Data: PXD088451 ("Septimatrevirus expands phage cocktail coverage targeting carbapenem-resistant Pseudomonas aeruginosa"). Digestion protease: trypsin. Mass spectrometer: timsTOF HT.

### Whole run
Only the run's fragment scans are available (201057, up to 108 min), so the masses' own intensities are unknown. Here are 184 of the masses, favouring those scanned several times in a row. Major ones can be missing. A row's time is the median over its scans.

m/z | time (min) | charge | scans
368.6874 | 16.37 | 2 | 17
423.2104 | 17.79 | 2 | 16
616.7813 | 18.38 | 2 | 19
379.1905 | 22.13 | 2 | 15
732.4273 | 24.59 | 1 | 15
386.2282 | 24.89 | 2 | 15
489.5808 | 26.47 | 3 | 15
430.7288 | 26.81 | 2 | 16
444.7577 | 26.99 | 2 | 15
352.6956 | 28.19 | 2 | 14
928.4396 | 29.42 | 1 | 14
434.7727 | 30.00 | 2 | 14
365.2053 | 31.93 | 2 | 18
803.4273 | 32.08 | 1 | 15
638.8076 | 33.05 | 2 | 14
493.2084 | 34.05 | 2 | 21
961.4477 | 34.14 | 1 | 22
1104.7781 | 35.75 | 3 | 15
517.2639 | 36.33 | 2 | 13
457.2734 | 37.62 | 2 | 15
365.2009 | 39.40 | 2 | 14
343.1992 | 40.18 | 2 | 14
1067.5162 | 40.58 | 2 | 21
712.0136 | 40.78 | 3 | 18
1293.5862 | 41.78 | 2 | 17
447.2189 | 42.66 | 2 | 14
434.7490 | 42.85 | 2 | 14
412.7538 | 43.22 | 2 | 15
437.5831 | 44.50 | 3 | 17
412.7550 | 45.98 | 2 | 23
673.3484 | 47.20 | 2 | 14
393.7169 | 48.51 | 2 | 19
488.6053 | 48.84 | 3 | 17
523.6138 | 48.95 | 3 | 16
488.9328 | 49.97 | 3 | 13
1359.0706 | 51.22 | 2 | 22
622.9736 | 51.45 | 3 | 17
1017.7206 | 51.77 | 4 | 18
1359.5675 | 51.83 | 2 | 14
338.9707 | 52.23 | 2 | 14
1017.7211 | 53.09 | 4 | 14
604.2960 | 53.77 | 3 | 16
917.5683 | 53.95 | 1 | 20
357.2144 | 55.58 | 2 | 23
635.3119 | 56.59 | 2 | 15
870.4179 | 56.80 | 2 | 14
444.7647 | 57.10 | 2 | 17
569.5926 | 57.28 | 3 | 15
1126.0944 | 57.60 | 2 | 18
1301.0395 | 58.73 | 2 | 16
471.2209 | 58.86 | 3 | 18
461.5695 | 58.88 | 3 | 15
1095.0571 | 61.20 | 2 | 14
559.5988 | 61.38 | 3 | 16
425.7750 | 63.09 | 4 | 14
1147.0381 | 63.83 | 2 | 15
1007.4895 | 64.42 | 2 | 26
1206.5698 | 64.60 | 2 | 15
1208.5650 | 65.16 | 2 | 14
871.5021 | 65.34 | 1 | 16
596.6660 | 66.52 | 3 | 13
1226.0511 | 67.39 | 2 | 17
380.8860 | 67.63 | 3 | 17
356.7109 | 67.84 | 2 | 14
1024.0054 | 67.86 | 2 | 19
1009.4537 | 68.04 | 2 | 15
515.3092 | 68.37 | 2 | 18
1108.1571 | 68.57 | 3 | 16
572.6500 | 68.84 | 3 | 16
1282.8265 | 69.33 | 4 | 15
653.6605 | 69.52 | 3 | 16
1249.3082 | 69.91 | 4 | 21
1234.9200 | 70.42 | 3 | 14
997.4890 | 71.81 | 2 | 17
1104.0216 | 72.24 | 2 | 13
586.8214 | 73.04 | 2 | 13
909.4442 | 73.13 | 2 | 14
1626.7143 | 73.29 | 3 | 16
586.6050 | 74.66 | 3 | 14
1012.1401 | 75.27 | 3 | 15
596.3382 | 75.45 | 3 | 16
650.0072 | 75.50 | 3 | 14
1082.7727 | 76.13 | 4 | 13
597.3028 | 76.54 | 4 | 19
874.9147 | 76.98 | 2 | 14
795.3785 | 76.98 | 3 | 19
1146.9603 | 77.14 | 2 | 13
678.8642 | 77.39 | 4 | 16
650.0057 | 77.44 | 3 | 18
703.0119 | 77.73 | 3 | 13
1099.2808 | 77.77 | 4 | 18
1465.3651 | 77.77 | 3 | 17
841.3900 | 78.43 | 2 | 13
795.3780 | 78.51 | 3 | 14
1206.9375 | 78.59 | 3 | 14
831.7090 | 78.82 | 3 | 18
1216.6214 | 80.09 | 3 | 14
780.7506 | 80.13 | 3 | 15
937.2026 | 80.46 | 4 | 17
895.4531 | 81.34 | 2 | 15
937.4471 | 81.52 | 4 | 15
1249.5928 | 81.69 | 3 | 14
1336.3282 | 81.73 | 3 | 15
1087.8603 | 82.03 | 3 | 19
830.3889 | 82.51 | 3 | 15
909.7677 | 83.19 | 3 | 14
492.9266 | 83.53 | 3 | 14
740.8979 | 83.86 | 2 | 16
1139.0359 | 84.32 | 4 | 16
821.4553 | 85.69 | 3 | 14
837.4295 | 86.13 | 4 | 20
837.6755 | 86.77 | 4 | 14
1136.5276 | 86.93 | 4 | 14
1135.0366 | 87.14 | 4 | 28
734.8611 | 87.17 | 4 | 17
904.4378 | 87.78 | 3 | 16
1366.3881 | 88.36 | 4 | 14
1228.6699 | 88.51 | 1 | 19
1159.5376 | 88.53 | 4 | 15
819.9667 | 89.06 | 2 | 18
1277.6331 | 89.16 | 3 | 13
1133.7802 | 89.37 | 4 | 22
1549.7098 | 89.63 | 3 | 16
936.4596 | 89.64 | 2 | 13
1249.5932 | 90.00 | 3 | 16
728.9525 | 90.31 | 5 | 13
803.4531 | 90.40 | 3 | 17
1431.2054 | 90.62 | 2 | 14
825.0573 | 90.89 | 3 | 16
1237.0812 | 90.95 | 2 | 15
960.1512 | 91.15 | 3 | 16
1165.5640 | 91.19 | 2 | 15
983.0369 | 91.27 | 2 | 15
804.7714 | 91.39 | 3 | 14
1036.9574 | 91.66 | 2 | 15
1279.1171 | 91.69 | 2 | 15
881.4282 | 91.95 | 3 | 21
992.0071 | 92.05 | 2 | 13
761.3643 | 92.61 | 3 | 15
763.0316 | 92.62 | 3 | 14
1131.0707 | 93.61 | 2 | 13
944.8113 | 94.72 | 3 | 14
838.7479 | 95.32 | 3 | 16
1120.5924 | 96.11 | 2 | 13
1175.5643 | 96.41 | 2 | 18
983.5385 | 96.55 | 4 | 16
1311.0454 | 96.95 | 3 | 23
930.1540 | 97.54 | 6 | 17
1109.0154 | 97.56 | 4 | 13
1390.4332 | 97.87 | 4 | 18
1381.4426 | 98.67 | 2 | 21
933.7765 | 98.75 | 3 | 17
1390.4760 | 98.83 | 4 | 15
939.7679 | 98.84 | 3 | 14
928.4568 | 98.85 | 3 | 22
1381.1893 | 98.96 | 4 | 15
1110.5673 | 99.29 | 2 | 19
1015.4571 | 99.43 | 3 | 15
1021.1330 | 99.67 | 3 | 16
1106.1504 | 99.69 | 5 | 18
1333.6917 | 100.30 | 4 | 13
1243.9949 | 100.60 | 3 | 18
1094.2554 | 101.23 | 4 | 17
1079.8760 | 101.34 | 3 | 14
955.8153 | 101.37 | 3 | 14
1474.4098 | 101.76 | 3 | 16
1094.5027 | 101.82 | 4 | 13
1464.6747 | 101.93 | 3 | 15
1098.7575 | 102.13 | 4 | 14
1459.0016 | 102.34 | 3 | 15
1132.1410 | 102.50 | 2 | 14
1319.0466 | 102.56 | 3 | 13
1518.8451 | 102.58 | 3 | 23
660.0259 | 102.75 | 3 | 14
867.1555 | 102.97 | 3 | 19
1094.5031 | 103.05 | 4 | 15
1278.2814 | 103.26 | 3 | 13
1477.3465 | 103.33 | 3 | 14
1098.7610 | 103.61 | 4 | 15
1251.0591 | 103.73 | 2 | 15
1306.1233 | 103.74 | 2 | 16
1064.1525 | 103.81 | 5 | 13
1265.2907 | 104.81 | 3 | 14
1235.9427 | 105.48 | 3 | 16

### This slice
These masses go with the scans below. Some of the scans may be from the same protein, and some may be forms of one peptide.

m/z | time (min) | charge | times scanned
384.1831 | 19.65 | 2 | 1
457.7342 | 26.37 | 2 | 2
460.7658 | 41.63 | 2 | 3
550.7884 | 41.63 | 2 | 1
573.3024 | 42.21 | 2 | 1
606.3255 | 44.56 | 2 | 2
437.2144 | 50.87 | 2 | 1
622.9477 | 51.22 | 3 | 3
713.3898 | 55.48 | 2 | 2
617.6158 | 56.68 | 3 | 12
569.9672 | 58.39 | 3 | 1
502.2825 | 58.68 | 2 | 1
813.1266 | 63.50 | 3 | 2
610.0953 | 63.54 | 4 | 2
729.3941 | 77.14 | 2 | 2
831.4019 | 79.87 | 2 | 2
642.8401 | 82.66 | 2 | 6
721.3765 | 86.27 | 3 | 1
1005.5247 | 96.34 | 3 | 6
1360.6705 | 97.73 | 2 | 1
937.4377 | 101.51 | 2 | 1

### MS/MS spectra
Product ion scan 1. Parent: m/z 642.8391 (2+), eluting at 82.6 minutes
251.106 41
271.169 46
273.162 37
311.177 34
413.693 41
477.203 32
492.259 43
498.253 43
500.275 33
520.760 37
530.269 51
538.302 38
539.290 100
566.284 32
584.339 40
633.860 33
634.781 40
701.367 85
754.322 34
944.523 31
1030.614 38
Proposed peptides: no peptide assigned

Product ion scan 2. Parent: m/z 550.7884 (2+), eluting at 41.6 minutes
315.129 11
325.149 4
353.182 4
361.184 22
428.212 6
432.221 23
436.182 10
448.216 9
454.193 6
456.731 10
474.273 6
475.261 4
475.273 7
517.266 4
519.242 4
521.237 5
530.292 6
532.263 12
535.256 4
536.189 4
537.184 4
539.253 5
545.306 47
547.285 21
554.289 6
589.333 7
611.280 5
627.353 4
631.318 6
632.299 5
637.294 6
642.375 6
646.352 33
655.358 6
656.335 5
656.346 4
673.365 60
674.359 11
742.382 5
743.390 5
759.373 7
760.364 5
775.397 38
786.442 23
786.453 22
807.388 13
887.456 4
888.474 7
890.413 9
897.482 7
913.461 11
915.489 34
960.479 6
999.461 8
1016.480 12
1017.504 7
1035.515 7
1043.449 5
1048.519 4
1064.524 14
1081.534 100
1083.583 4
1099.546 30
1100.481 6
Proposed peptides:
1. GQELQLAEGR - 99%
Fragment matches: 315.129: b3, 361.184: y3, 428.212: b4, 432.221: y4, 539.253: b5-NH3, 545.306: y5, 655.358: y6-H2O, 656.335: y6-NH3, 673.365: y6, 786.442: y7, 897.482: y8-H2O, 915.489: y8

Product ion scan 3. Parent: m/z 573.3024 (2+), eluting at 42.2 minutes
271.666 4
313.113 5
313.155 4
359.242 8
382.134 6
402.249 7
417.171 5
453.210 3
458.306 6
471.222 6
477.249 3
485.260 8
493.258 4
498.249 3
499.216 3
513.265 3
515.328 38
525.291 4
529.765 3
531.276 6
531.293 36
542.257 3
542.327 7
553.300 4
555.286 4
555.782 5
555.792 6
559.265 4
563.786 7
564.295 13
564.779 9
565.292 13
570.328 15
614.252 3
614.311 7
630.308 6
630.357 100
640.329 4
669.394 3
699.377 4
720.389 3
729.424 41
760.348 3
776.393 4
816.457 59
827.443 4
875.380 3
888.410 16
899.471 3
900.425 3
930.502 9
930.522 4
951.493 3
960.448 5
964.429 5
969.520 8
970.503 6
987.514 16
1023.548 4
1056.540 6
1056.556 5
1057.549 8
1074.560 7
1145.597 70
Proposed peptides:
1. ASGNSVDGVLAR - 99%
Fragment matches: 313.113: b4-NH3, 359.242: y3, 417.171: b5, 458.306: y4, 485.260: y10-H2O^2, 499.216: b6-NH3, 515.328: y5, 564.295: precursor-H2O^2, 564.779: precursor-NH3^2, 614.252: b7-NH3, 630.357: y6, 729.424: y7, 816.457: y8, 900.425: b10, 930.502: y9, 969.520: y10-H2O, 970.503: y10-NH3, 987.514: y10, 1056.540: y11-H2O, 1057.549: y11-H2O iso1, 1074.560: y11

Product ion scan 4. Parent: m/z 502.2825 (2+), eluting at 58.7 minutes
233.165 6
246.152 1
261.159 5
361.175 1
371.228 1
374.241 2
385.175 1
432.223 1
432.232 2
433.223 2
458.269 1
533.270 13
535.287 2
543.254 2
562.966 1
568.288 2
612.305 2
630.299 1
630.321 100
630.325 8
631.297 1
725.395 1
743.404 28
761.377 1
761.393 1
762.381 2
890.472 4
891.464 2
Proposed peptides:
1. LFLPTADAR - 99%
Fragment matches: 233.165: a2, 246.152: y2, 261.159: b2, 374.241: b3, 385.175: int PTAD, 432.223: y4, 533.270: y5, 612.305: y6-H2O, 630.321: y6, 725.395: y7-H2O, 743.404: y7, 890.472: y8

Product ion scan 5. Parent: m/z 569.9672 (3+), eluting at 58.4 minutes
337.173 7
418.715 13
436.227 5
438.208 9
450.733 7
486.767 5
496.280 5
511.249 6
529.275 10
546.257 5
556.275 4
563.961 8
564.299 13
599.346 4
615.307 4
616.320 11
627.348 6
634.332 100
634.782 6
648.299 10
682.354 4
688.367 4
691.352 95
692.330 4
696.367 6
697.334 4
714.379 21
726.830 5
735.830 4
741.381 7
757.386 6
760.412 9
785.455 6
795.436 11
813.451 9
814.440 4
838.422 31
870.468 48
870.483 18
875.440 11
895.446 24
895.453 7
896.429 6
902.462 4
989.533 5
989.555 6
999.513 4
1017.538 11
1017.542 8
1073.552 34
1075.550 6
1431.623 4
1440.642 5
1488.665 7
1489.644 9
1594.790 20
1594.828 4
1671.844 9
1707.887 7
Proposed peptides:
1. INDK[+57.0215]VSVGFGPTFNR - 50%
2. [+57.0215]-INDKVSVGFGPTFNR - 20%
3. IND[+57.0215]KVSVGFGPTFNR - 5%
Fragment matches (first sequence): 337.173: y6-H2O^2, 436.227: y3, 511.249: b4-NH3, 529.275: b10-NH3^2, 563.961: precursor-H2O^3, 564.299: precursor-H2O^3 iso1, 616.320: y5-H2O, 627.348: b5, 634.332: y5, 691.352: y6, 696.367: b6-H2O, 714.379: b6, 785.455: a7, 795.436: b7-H2O, 813.451: b7, 838.422: y7, 870.468: b8, 895.446: y8, 1017.538: b9, 1594.790: y14, 1707.887: precursor

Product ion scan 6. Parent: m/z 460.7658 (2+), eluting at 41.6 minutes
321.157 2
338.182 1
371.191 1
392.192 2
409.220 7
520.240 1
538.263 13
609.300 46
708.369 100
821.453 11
Proposed peptides:
1. VIVAEAYR - 99%
Fragment matches: 321.157: y2-NH3, 338.182: y2, 371.191: int VAEA, 392.192: y3-NH3, 409.220: y3, 538.263: y4, 609.300: y5, 708.369: y6, 821.453: y7

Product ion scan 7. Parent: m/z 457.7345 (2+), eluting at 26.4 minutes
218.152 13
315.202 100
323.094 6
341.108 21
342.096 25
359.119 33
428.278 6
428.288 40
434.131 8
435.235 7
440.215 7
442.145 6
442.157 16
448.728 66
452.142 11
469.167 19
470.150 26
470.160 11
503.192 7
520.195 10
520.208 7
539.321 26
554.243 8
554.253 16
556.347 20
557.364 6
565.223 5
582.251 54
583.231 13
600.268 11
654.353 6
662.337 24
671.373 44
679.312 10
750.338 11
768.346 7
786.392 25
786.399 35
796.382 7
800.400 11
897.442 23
Proposed peptides:
1. QDDQLPAK - 99%
Fragment matches: 218.152: y2, 315.202: y3, 341.108: b3-H2O, 342.096: b3-NH3, 359.119: b3, 428.288: y4, 448.728: precursor-H2O^2, 469.167: b4-H2O, 470.150: b4-NH3, 539.321: y5-NH3, 556.347: y5, 582.251: b5-H2O, 583.231: b5-NH3, 600.268: b5, 654.353: y6-NH3, 671.373: y6, 679.312: b6-H2O, 750.338: b7-H2O, 768.346: b7, 786.399: y7

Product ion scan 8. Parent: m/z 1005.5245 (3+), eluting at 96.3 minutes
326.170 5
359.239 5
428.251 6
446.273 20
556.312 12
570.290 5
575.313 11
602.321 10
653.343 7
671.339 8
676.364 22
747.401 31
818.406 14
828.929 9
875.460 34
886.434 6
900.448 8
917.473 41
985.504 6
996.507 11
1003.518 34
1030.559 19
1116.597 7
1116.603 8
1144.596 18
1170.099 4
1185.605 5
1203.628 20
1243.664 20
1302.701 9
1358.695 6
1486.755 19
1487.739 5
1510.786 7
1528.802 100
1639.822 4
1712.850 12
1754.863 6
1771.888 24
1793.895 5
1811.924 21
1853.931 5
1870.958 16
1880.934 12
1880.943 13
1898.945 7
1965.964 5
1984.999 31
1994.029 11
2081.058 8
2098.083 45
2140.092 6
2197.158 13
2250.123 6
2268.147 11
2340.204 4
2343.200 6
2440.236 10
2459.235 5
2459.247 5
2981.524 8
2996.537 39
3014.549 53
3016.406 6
Proposed peptides:
1. ISNLQDFVLNVDQPEVSLQQATESALR - 99%
Fragment matches: 326.170: int PEV, 359.239: y3, 428.251: b4, 446.273: y4, 556.312: b5, 575.313: y5, 602.321: y11^2, 671.339: b6, 676.364: y6, 747.401: y7, 818.406: b7, 828.929: y15^2, 875.460: y8, 900.448: b8-NH3, 917.473: b8, 985.504: y9-H2O, 1003.518: y9, 1030.559: b9, 1116.603: y10, 1144.596: b10, 1203.628: y11, 1243.664: b11, 1302.701: y12, 1358.695: b12, 1486.755: b13, 1510.786: y14-H2O, 1528.802: y14, 1639.822: y15-NH3, 1712.850: b15, 1754.863: y16-NH3, 1771.888: y16, 1793.895: b16-H2O, 1811.924: b16, 1853.931: y17-NH3, 1870.958: y17, 1880.943: b17-H2O, 1898.945: b17, 1984.999: y18, 1994.029: b18-H2O, 2081.058: y19-NH3, 2098.083: y19, 2140.092: b19, 2197.158: y20, 2250.123: b20-H2O, 2268.147: b20, 2440.236: b22, 2459.247: y22, 3014.549: precursor

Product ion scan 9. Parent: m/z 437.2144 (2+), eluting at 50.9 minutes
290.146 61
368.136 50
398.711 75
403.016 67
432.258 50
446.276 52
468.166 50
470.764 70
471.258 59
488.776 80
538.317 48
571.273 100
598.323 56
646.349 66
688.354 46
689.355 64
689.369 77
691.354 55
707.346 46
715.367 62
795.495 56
Proposed peptides: not identified

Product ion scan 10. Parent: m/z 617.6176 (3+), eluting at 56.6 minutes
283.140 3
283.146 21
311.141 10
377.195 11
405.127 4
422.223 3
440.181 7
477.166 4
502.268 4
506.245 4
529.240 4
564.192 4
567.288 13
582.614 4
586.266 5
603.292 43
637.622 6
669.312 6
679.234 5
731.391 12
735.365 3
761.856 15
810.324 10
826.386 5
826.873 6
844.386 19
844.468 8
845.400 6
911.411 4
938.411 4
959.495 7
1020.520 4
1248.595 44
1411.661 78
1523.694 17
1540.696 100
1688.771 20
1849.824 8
Proposed peptides:
1. YFEYDSSDLKPEAMR - 99%
Fragment matches: 283.146: a2, 311.141: b2, 377.195: y3, 405.127: int DSSD, 440.181: b3, 506.245: y4, 567.288: y10^2, 586.266: y5-NH3, 603.292: y5, 731.391: y6, 761.856: y13-H2O^2, 844.386: y14^2, 844.468: y7, 959.495: y8, 1248.595: y11, 1411.661: y12, 1523.694: y13-NH3, 1540.696: y13

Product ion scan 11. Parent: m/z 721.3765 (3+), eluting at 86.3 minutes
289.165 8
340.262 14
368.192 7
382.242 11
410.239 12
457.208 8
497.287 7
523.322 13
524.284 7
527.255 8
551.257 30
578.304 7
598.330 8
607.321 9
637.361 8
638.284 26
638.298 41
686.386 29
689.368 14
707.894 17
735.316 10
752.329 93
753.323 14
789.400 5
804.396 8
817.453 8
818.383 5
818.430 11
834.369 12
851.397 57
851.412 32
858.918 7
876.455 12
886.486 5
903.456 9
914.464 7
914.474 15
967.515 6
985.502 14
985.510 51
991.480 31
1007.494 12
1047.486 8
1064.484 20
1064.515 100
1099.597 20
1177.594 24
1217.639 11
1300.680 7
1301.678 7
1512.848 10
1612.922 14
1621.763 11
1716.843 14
Proposed peptides:
1. GPAALLYGGNAIGGVVNSFDNR - 99%
Fragment matches: 289.165: y2, 382.242: a5, 410.239: b5, 523.322: b6, 551.257: y4, 638.284: y5, 686.386: b7, 752.329: y6, 834.369: y7-NH3, 851.397: y7, 914.474: b10, 985.510: b11, 1007.494: y9, 1047.486: y10-NH3, 1064.515: y10, 1177.594: y11, 1621.763: y16-H2O

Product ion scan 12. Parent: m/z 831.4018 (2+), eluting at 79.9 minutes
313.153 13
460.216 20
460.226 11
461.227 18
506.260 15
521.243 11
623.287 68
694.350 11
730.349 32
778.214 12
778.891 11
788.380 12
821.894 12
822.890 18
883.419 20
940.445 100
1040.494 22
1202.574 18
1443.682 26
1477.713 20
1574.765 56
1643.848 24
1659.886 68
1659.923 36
Proposed peptides:
1. SPQFYVGTFEFDPK - 99%
Fragment matches: 313.153: b3, 460.216: b4, 506.260: y4, 623.287: b5, 730.349: y12-H2O^2, 822.890: precursor-NH3^2, 883.419: y7, 940.445: y8, 1202.574: y10, 1477.713: y12, 1574.765: y13

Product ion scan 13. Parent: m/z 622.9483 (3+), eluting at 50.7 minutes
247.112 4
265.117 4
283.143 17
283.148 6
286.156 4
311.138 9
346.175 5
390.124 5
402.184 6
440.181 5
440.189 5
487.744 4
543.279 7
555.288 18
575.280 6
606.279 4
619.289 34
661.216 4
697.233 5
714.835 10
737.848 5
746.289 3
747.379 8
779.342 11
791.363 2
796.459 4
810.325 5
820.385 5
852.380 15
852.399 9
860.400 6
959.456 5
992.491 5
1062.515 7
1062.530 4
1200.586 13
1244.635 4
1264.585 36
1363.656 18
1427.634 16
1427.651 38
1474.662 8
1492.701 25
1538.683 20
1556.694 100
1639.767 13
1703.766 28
Relative to scan 10, the neutral mass is about 15.99 Da heavier. The peaks in common include scan 10's b2 and b3. Moved by the same mass, divided by the ion's charge: that scan's y5 to 619.289, y6 to 747.379, y10^2 to 575.280, y11 to 1264.585, y12 to 1427.651.
Proposed peptides:
1. YFEYDSSDLKPEAM[+15.9949]R - 95%
Fragment matches: 283.143: a2, 311.138: b2, 440.181: b3, 555.288: y5-CH4SO, 575.280: y10^2, 619.289: y5, 747.379: y6, 820.385: y14-CH4SO^2, 852.380: y14^2, 1062.530: y9, 1200.586: y11-CH4SO, 1264.585: y11, 1363.656: y12-CH4SO, 1427.651: y12, 1474.662: b12, 1492.701: y13-CH4SO, 1538.683: y13-H2O, 1556.694: y13, 1639.767: y14-CH4SO, 1703.766: y14

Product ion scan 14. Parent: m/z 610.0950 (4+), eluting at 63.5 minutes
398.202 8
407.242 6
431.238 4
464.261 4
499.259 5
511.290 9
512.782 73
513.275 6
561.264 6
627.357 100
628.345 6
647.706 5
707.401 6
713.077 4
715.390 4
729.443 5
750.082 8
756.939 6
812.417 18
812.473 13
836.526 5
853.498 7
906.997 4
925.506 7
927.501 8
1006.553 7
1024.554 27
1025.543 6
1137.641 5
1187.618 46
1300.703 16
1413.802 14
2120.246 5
Proposed peptides:
1. TAEPVKGEIVLLYPDGKPVANAR - 90%
Fragment matches: 398.202: b8-NH3^2, 431.238: y4, 464.261: y9^2, 511.290: int PVKGE, 512.782: b10^2, 513.275: y5-NH3, 627.357: y6, 707.401: b13^2, 756.939: y14^2, 812.417: b8, 812.473: y8, 925.506: b9, 927.501: y9, 1006.553: b10-H2O, 1024.554: b10, 1137.641: b11, 1187.618: y11, 1300.703: y12, 1413.802: b13

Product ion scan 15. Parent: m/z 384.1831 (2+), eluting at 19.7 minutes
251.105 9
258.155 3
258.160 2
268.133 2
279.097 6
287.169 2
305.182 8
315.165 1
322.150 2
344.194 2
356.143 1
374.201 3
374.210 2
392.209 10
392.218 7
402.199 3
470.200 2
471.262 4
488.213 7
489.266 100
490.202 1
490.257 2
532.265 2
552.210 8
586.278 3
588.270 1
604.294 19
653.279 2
Proposed peptides:
1. YDPSTGK - 99%
Fragment matches: 251.105: a2, 279.097: b2, 287.169: y3-H2O, 305.182: y3, 374.201: y4-H2O, 392.218: y4, 489.266: y5, 586.278: y6-H2O, 604.294: y6

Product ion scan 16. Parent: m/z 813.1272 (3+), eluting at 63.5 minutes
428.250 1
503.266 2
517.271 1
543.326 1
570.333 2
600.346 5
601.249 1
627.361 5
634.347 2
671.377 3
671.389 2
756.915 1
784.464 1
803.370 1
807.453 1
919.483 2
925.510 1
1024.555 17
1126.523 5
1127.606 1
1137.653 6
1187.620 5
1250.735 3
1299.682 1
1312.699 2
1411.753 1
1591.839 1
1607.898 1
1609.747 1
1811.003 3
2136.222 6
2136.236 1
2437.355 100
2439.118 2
The same neutral mass as scan 14, in a different charge state and at about the same time. Shared peaks include scan 14's b9, b10, b11, y6 and y11.
Proposed peptides:
1. TAEPVKGEIVLLYPDGKPVANAR - 90%
Fragment matches: 428.250: int KGEI, 627.361: y6, 807.453: precursor-NH3^3, 925.510: b9, 1024.555: b10, 1137.653: b11, 1187.620: y11, 1250.735: b12, 1811.003: b17, 2136.222: y20, 2437.355: precursor

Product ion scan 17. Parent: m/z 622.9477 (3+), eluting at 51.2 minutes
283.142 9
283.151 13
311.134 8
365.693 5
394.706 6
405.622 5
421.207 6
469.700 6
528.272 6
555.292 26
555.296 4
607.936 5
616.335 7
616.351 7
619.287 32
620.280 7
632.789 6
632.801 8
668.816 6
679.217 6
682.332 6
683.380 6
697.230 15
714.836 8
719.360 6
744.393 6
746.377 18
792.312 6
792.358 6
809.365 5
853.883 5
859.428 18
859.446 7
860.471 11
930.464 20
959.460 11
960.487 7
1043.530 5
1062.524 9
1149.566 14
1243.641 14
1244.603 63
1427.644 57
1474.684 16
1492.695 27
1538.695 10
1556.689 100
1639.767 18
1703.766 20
Same precursor as scan 13. Recurring here: scan 13's b2, y5, y9, y12, y13 and y14.
Proposed peptides:
1. YFEYDSSDLKPEAM[+15.9949]R - 95%
Fragment matches: 283.142: a2, 311.134: b2, 555.292: y5-CH4SO, 619.287: y5, 632.801: y11^2, 683.380: y6-CH4SO, 860.471: y7, 1062.524: y9, 1149.566: y10, 1427.644: y12, 1492.695: y13-CH4SO, 1538.695: y13-H2O, 1556.689: y13, 1639.767: y14-CH4SO, 1703.766: y14

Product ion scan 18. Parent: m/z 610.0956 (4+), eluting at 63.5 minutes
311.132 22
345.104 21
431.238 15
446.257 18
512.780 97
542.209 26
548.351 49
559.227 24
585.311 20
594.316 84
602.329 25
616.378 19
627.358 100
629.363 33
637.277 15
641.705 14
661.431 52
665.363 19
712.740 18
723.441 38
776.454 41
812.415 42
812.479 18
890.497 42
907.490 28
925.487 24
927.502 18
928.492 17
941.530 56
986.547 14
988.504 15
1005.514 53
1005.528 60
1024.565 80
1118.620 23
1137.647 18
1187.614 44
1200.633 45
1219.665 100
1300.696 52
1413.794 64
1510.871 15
Same precursor as scan 14 and at about the same time. Shared peaks include that scan's b11, b13, y4, y6, y8, y9, y11 and y12.
Proposed peptides:
1. TAEPVKGEIVLLYPDGKPVANAR - 99%
Fragment matches: 431.238: y4, 512.780: b10^2, 585.311: y11-H2O^2, 594.316: y11^2, 627.358: y6, 665.363: b7-H2O, 712.740: y20^3, 812.415: b8, 812.479: y8, 907.490: b9-H2O, 925.487: b9, 927.502: y9, 1024.565: b10, 1137.647: b11, 1187.614: y11, 1300.696: y12, 1413.794: b13, 1510.871: b14

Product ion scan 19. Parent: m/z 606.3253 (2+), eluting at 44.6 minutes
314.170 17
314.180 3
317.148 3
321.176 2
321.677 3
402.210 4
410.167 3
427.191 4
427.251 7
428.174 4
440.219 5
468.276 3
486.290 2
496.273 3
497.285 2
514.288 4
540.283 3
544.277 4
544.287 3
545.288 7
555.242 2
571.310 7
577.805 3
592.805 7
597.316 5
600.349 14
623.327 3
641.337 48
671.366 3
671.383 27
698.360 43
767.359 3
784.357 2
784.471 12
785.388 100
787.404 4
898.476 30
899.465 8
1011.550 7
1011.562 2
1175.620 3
Proposed peptides:
1. AELLSGPPGSQR - 99%
Fragment matches: 314.170: b3, 321.176: y6^2, 427.251: b4, 486.290: a5, 496.273: b5-H2O, 514.288: b5, 544.287: y5, 571.310: b6, 597.316: precursor-H2O^2, 623.327: y6-H2O, 641.337: y6, 698.360: y7, 785.388: y8, 898.476: y9, 1011.562: y10

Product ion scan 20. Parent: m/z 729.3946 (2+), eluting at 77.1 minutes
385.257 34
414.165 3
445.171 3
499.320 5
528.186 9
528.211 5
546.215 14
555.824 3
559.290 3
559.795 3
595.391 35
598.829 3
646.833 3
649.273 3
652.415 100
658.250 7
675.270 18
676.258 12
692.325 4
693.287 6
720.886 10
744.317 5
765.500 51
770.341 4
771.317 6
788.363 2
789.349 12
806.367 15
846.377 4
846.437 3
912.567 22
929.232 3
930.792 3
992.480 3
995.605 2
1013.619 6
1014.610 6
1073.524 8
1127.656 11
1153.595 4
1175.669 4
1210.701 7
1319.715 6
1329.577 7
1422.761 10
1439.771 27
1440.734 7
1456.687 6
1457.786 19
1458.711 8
Proposed peptides:
1. NDTNTFLGPIPLR - 99%
Fragment matches: 385.257: y3, 445.171: b4, 528.211: b5-H2O, 546.215: b5, 555.824: y10-NH3^2, 595.391: y5, 652.415: y6, 675.270: b6-H2O, 676.258: b6-NH3, 693.287: b6, 720.886: precursor-NH3^2, 765.500: y7, 788.363: b7-H2O, 789.349: b7-NH3, 806.367: b7, 846.377: b8-NH3, 912.567: y8, 995.605: y9-H2O, 1013.619: y9, 1073.524: b10, 1127.656: y10, 1210.701: y11-H2O, 1457.786: precursor

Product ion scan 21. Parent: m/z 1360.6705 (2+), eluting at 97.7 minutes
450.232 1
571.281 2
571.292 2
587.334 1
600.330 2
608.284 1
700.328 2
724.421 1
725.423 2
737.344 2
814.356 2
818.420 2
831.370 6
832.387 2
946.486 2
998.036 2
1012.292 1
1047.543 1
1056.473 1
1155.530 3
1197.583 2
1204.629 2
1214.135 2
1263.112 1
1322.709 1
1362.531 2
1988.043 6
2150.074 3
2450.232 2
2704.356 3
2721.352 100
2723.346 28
Proposed peptides:
1. VGDWIEMPQVGADGDVVDITLYTVK - 90%
Fragment matches: 571.292: b5, 700.328: b6, 724.421: y6, 831.370: b7, 1056.473: b9, 1155.530: b10, 1322.709: y12, 2150.074: y20

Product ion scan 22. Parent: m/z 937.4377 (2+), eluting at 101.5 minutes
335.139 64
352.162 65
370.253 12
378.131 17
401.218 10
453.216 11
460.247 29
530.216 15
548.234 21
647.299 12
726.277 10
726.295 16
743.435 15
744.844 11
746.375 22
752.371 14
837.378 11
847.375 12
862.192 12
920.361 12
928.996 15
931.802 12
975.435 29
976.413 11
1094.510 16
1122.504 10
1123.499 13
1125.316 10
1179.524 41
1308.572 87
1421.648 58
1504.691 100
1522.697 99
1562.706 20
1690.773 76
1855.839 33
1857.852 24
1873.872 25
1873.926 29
Proposed peptides:
1. DAVFHNYGAFGELTWF - 90%
Fragment matches: 352.162: y2, 401.218: int LTW, 453.216: y3, 752.371: y6, 847.375: b7, 975.435: b9, 1094.510: a10, 1122.504: b10, 1123.499: b10 iso1, 1179.524: b11, 1308.572: b12, 1421.648: b13, 1504.691: b14-H2O, 1522.697: b14, 1690.773: b15-H2O

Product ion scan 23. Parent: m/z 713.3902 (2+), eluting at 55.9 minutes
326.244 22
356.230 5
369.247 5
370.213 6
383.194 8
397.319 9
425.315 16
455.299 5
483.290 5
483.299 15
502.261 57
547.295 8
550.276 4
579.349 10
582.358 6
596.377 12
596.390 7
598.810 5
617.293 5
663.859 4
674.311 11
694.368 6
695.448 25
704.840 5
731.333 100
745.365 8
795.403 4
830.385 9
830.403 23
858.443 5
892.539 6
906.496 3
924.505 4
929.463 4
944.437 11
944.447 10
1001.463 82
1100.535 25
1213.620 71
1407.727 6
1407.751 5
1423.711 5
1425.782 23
Proposed peptides:
1. VILVGNVGGDPETR - 99%
Fragment matches: 326.244: b3, 397.319: a4, 425.315: b4, 502.261: y4, 579.349: b6-NH3, 596.377: b6, 617.293: y5, 663.859: y13^2, 674.311: y6, 695.448: b7, 731.333: y7, 830.403: y8, 906.496: b10-H2O, 924.505: b10, 944.447: y9, 1001.463: y10, 1100.535: y11, 1213.620: y12

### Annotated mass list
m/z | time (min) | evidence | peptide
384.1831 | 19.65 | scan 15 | YDPSTGK
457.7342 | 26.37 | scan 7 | QDDQLPAK
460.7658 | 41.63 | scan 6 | VIVAEAYR
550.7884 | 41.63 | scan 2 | GQELQLAEGR
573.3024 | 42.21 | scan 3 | ASGNSVDGVLAR
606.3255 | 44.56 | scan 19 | AELLSGPPGSQR
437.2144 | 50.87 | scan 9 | unknown
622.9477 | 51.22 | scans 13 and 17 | YFEYDSSDLKPEAM[+15.9949]R
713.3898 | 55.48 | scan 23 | VILVGNVGGDPETR
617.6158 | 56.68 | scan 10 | YFEYDSSDLKPEAMR
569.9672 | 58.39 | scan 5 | INDK[+57.0215]VSVGFGPTFNR (only a guess)
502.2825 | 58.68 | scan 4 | LFLPTADAR
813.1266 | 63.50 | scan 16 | TAEPVKGEIVLLYPDGKPVANAR
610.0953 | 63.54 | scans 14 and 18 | TAEPVKGEIVLLYPDGKPVANAR
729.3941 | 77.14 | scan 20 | NDTNTFLGPIPLR
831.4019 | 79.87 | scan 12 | SPQFYVGTFEFDPK
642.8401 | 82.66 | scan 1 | unknown
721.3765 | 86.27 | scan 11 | GPAALLYGGNAIGGVVNSFDNR
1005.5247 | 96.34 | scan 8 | ISNLQDFVLNVDQPEVSLQQATESALR
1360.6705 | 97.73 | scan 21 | VGDWIEMPQVGADGDVVDITLYTVK
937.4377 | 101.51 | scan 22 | DAVFHNYGAFGELTWF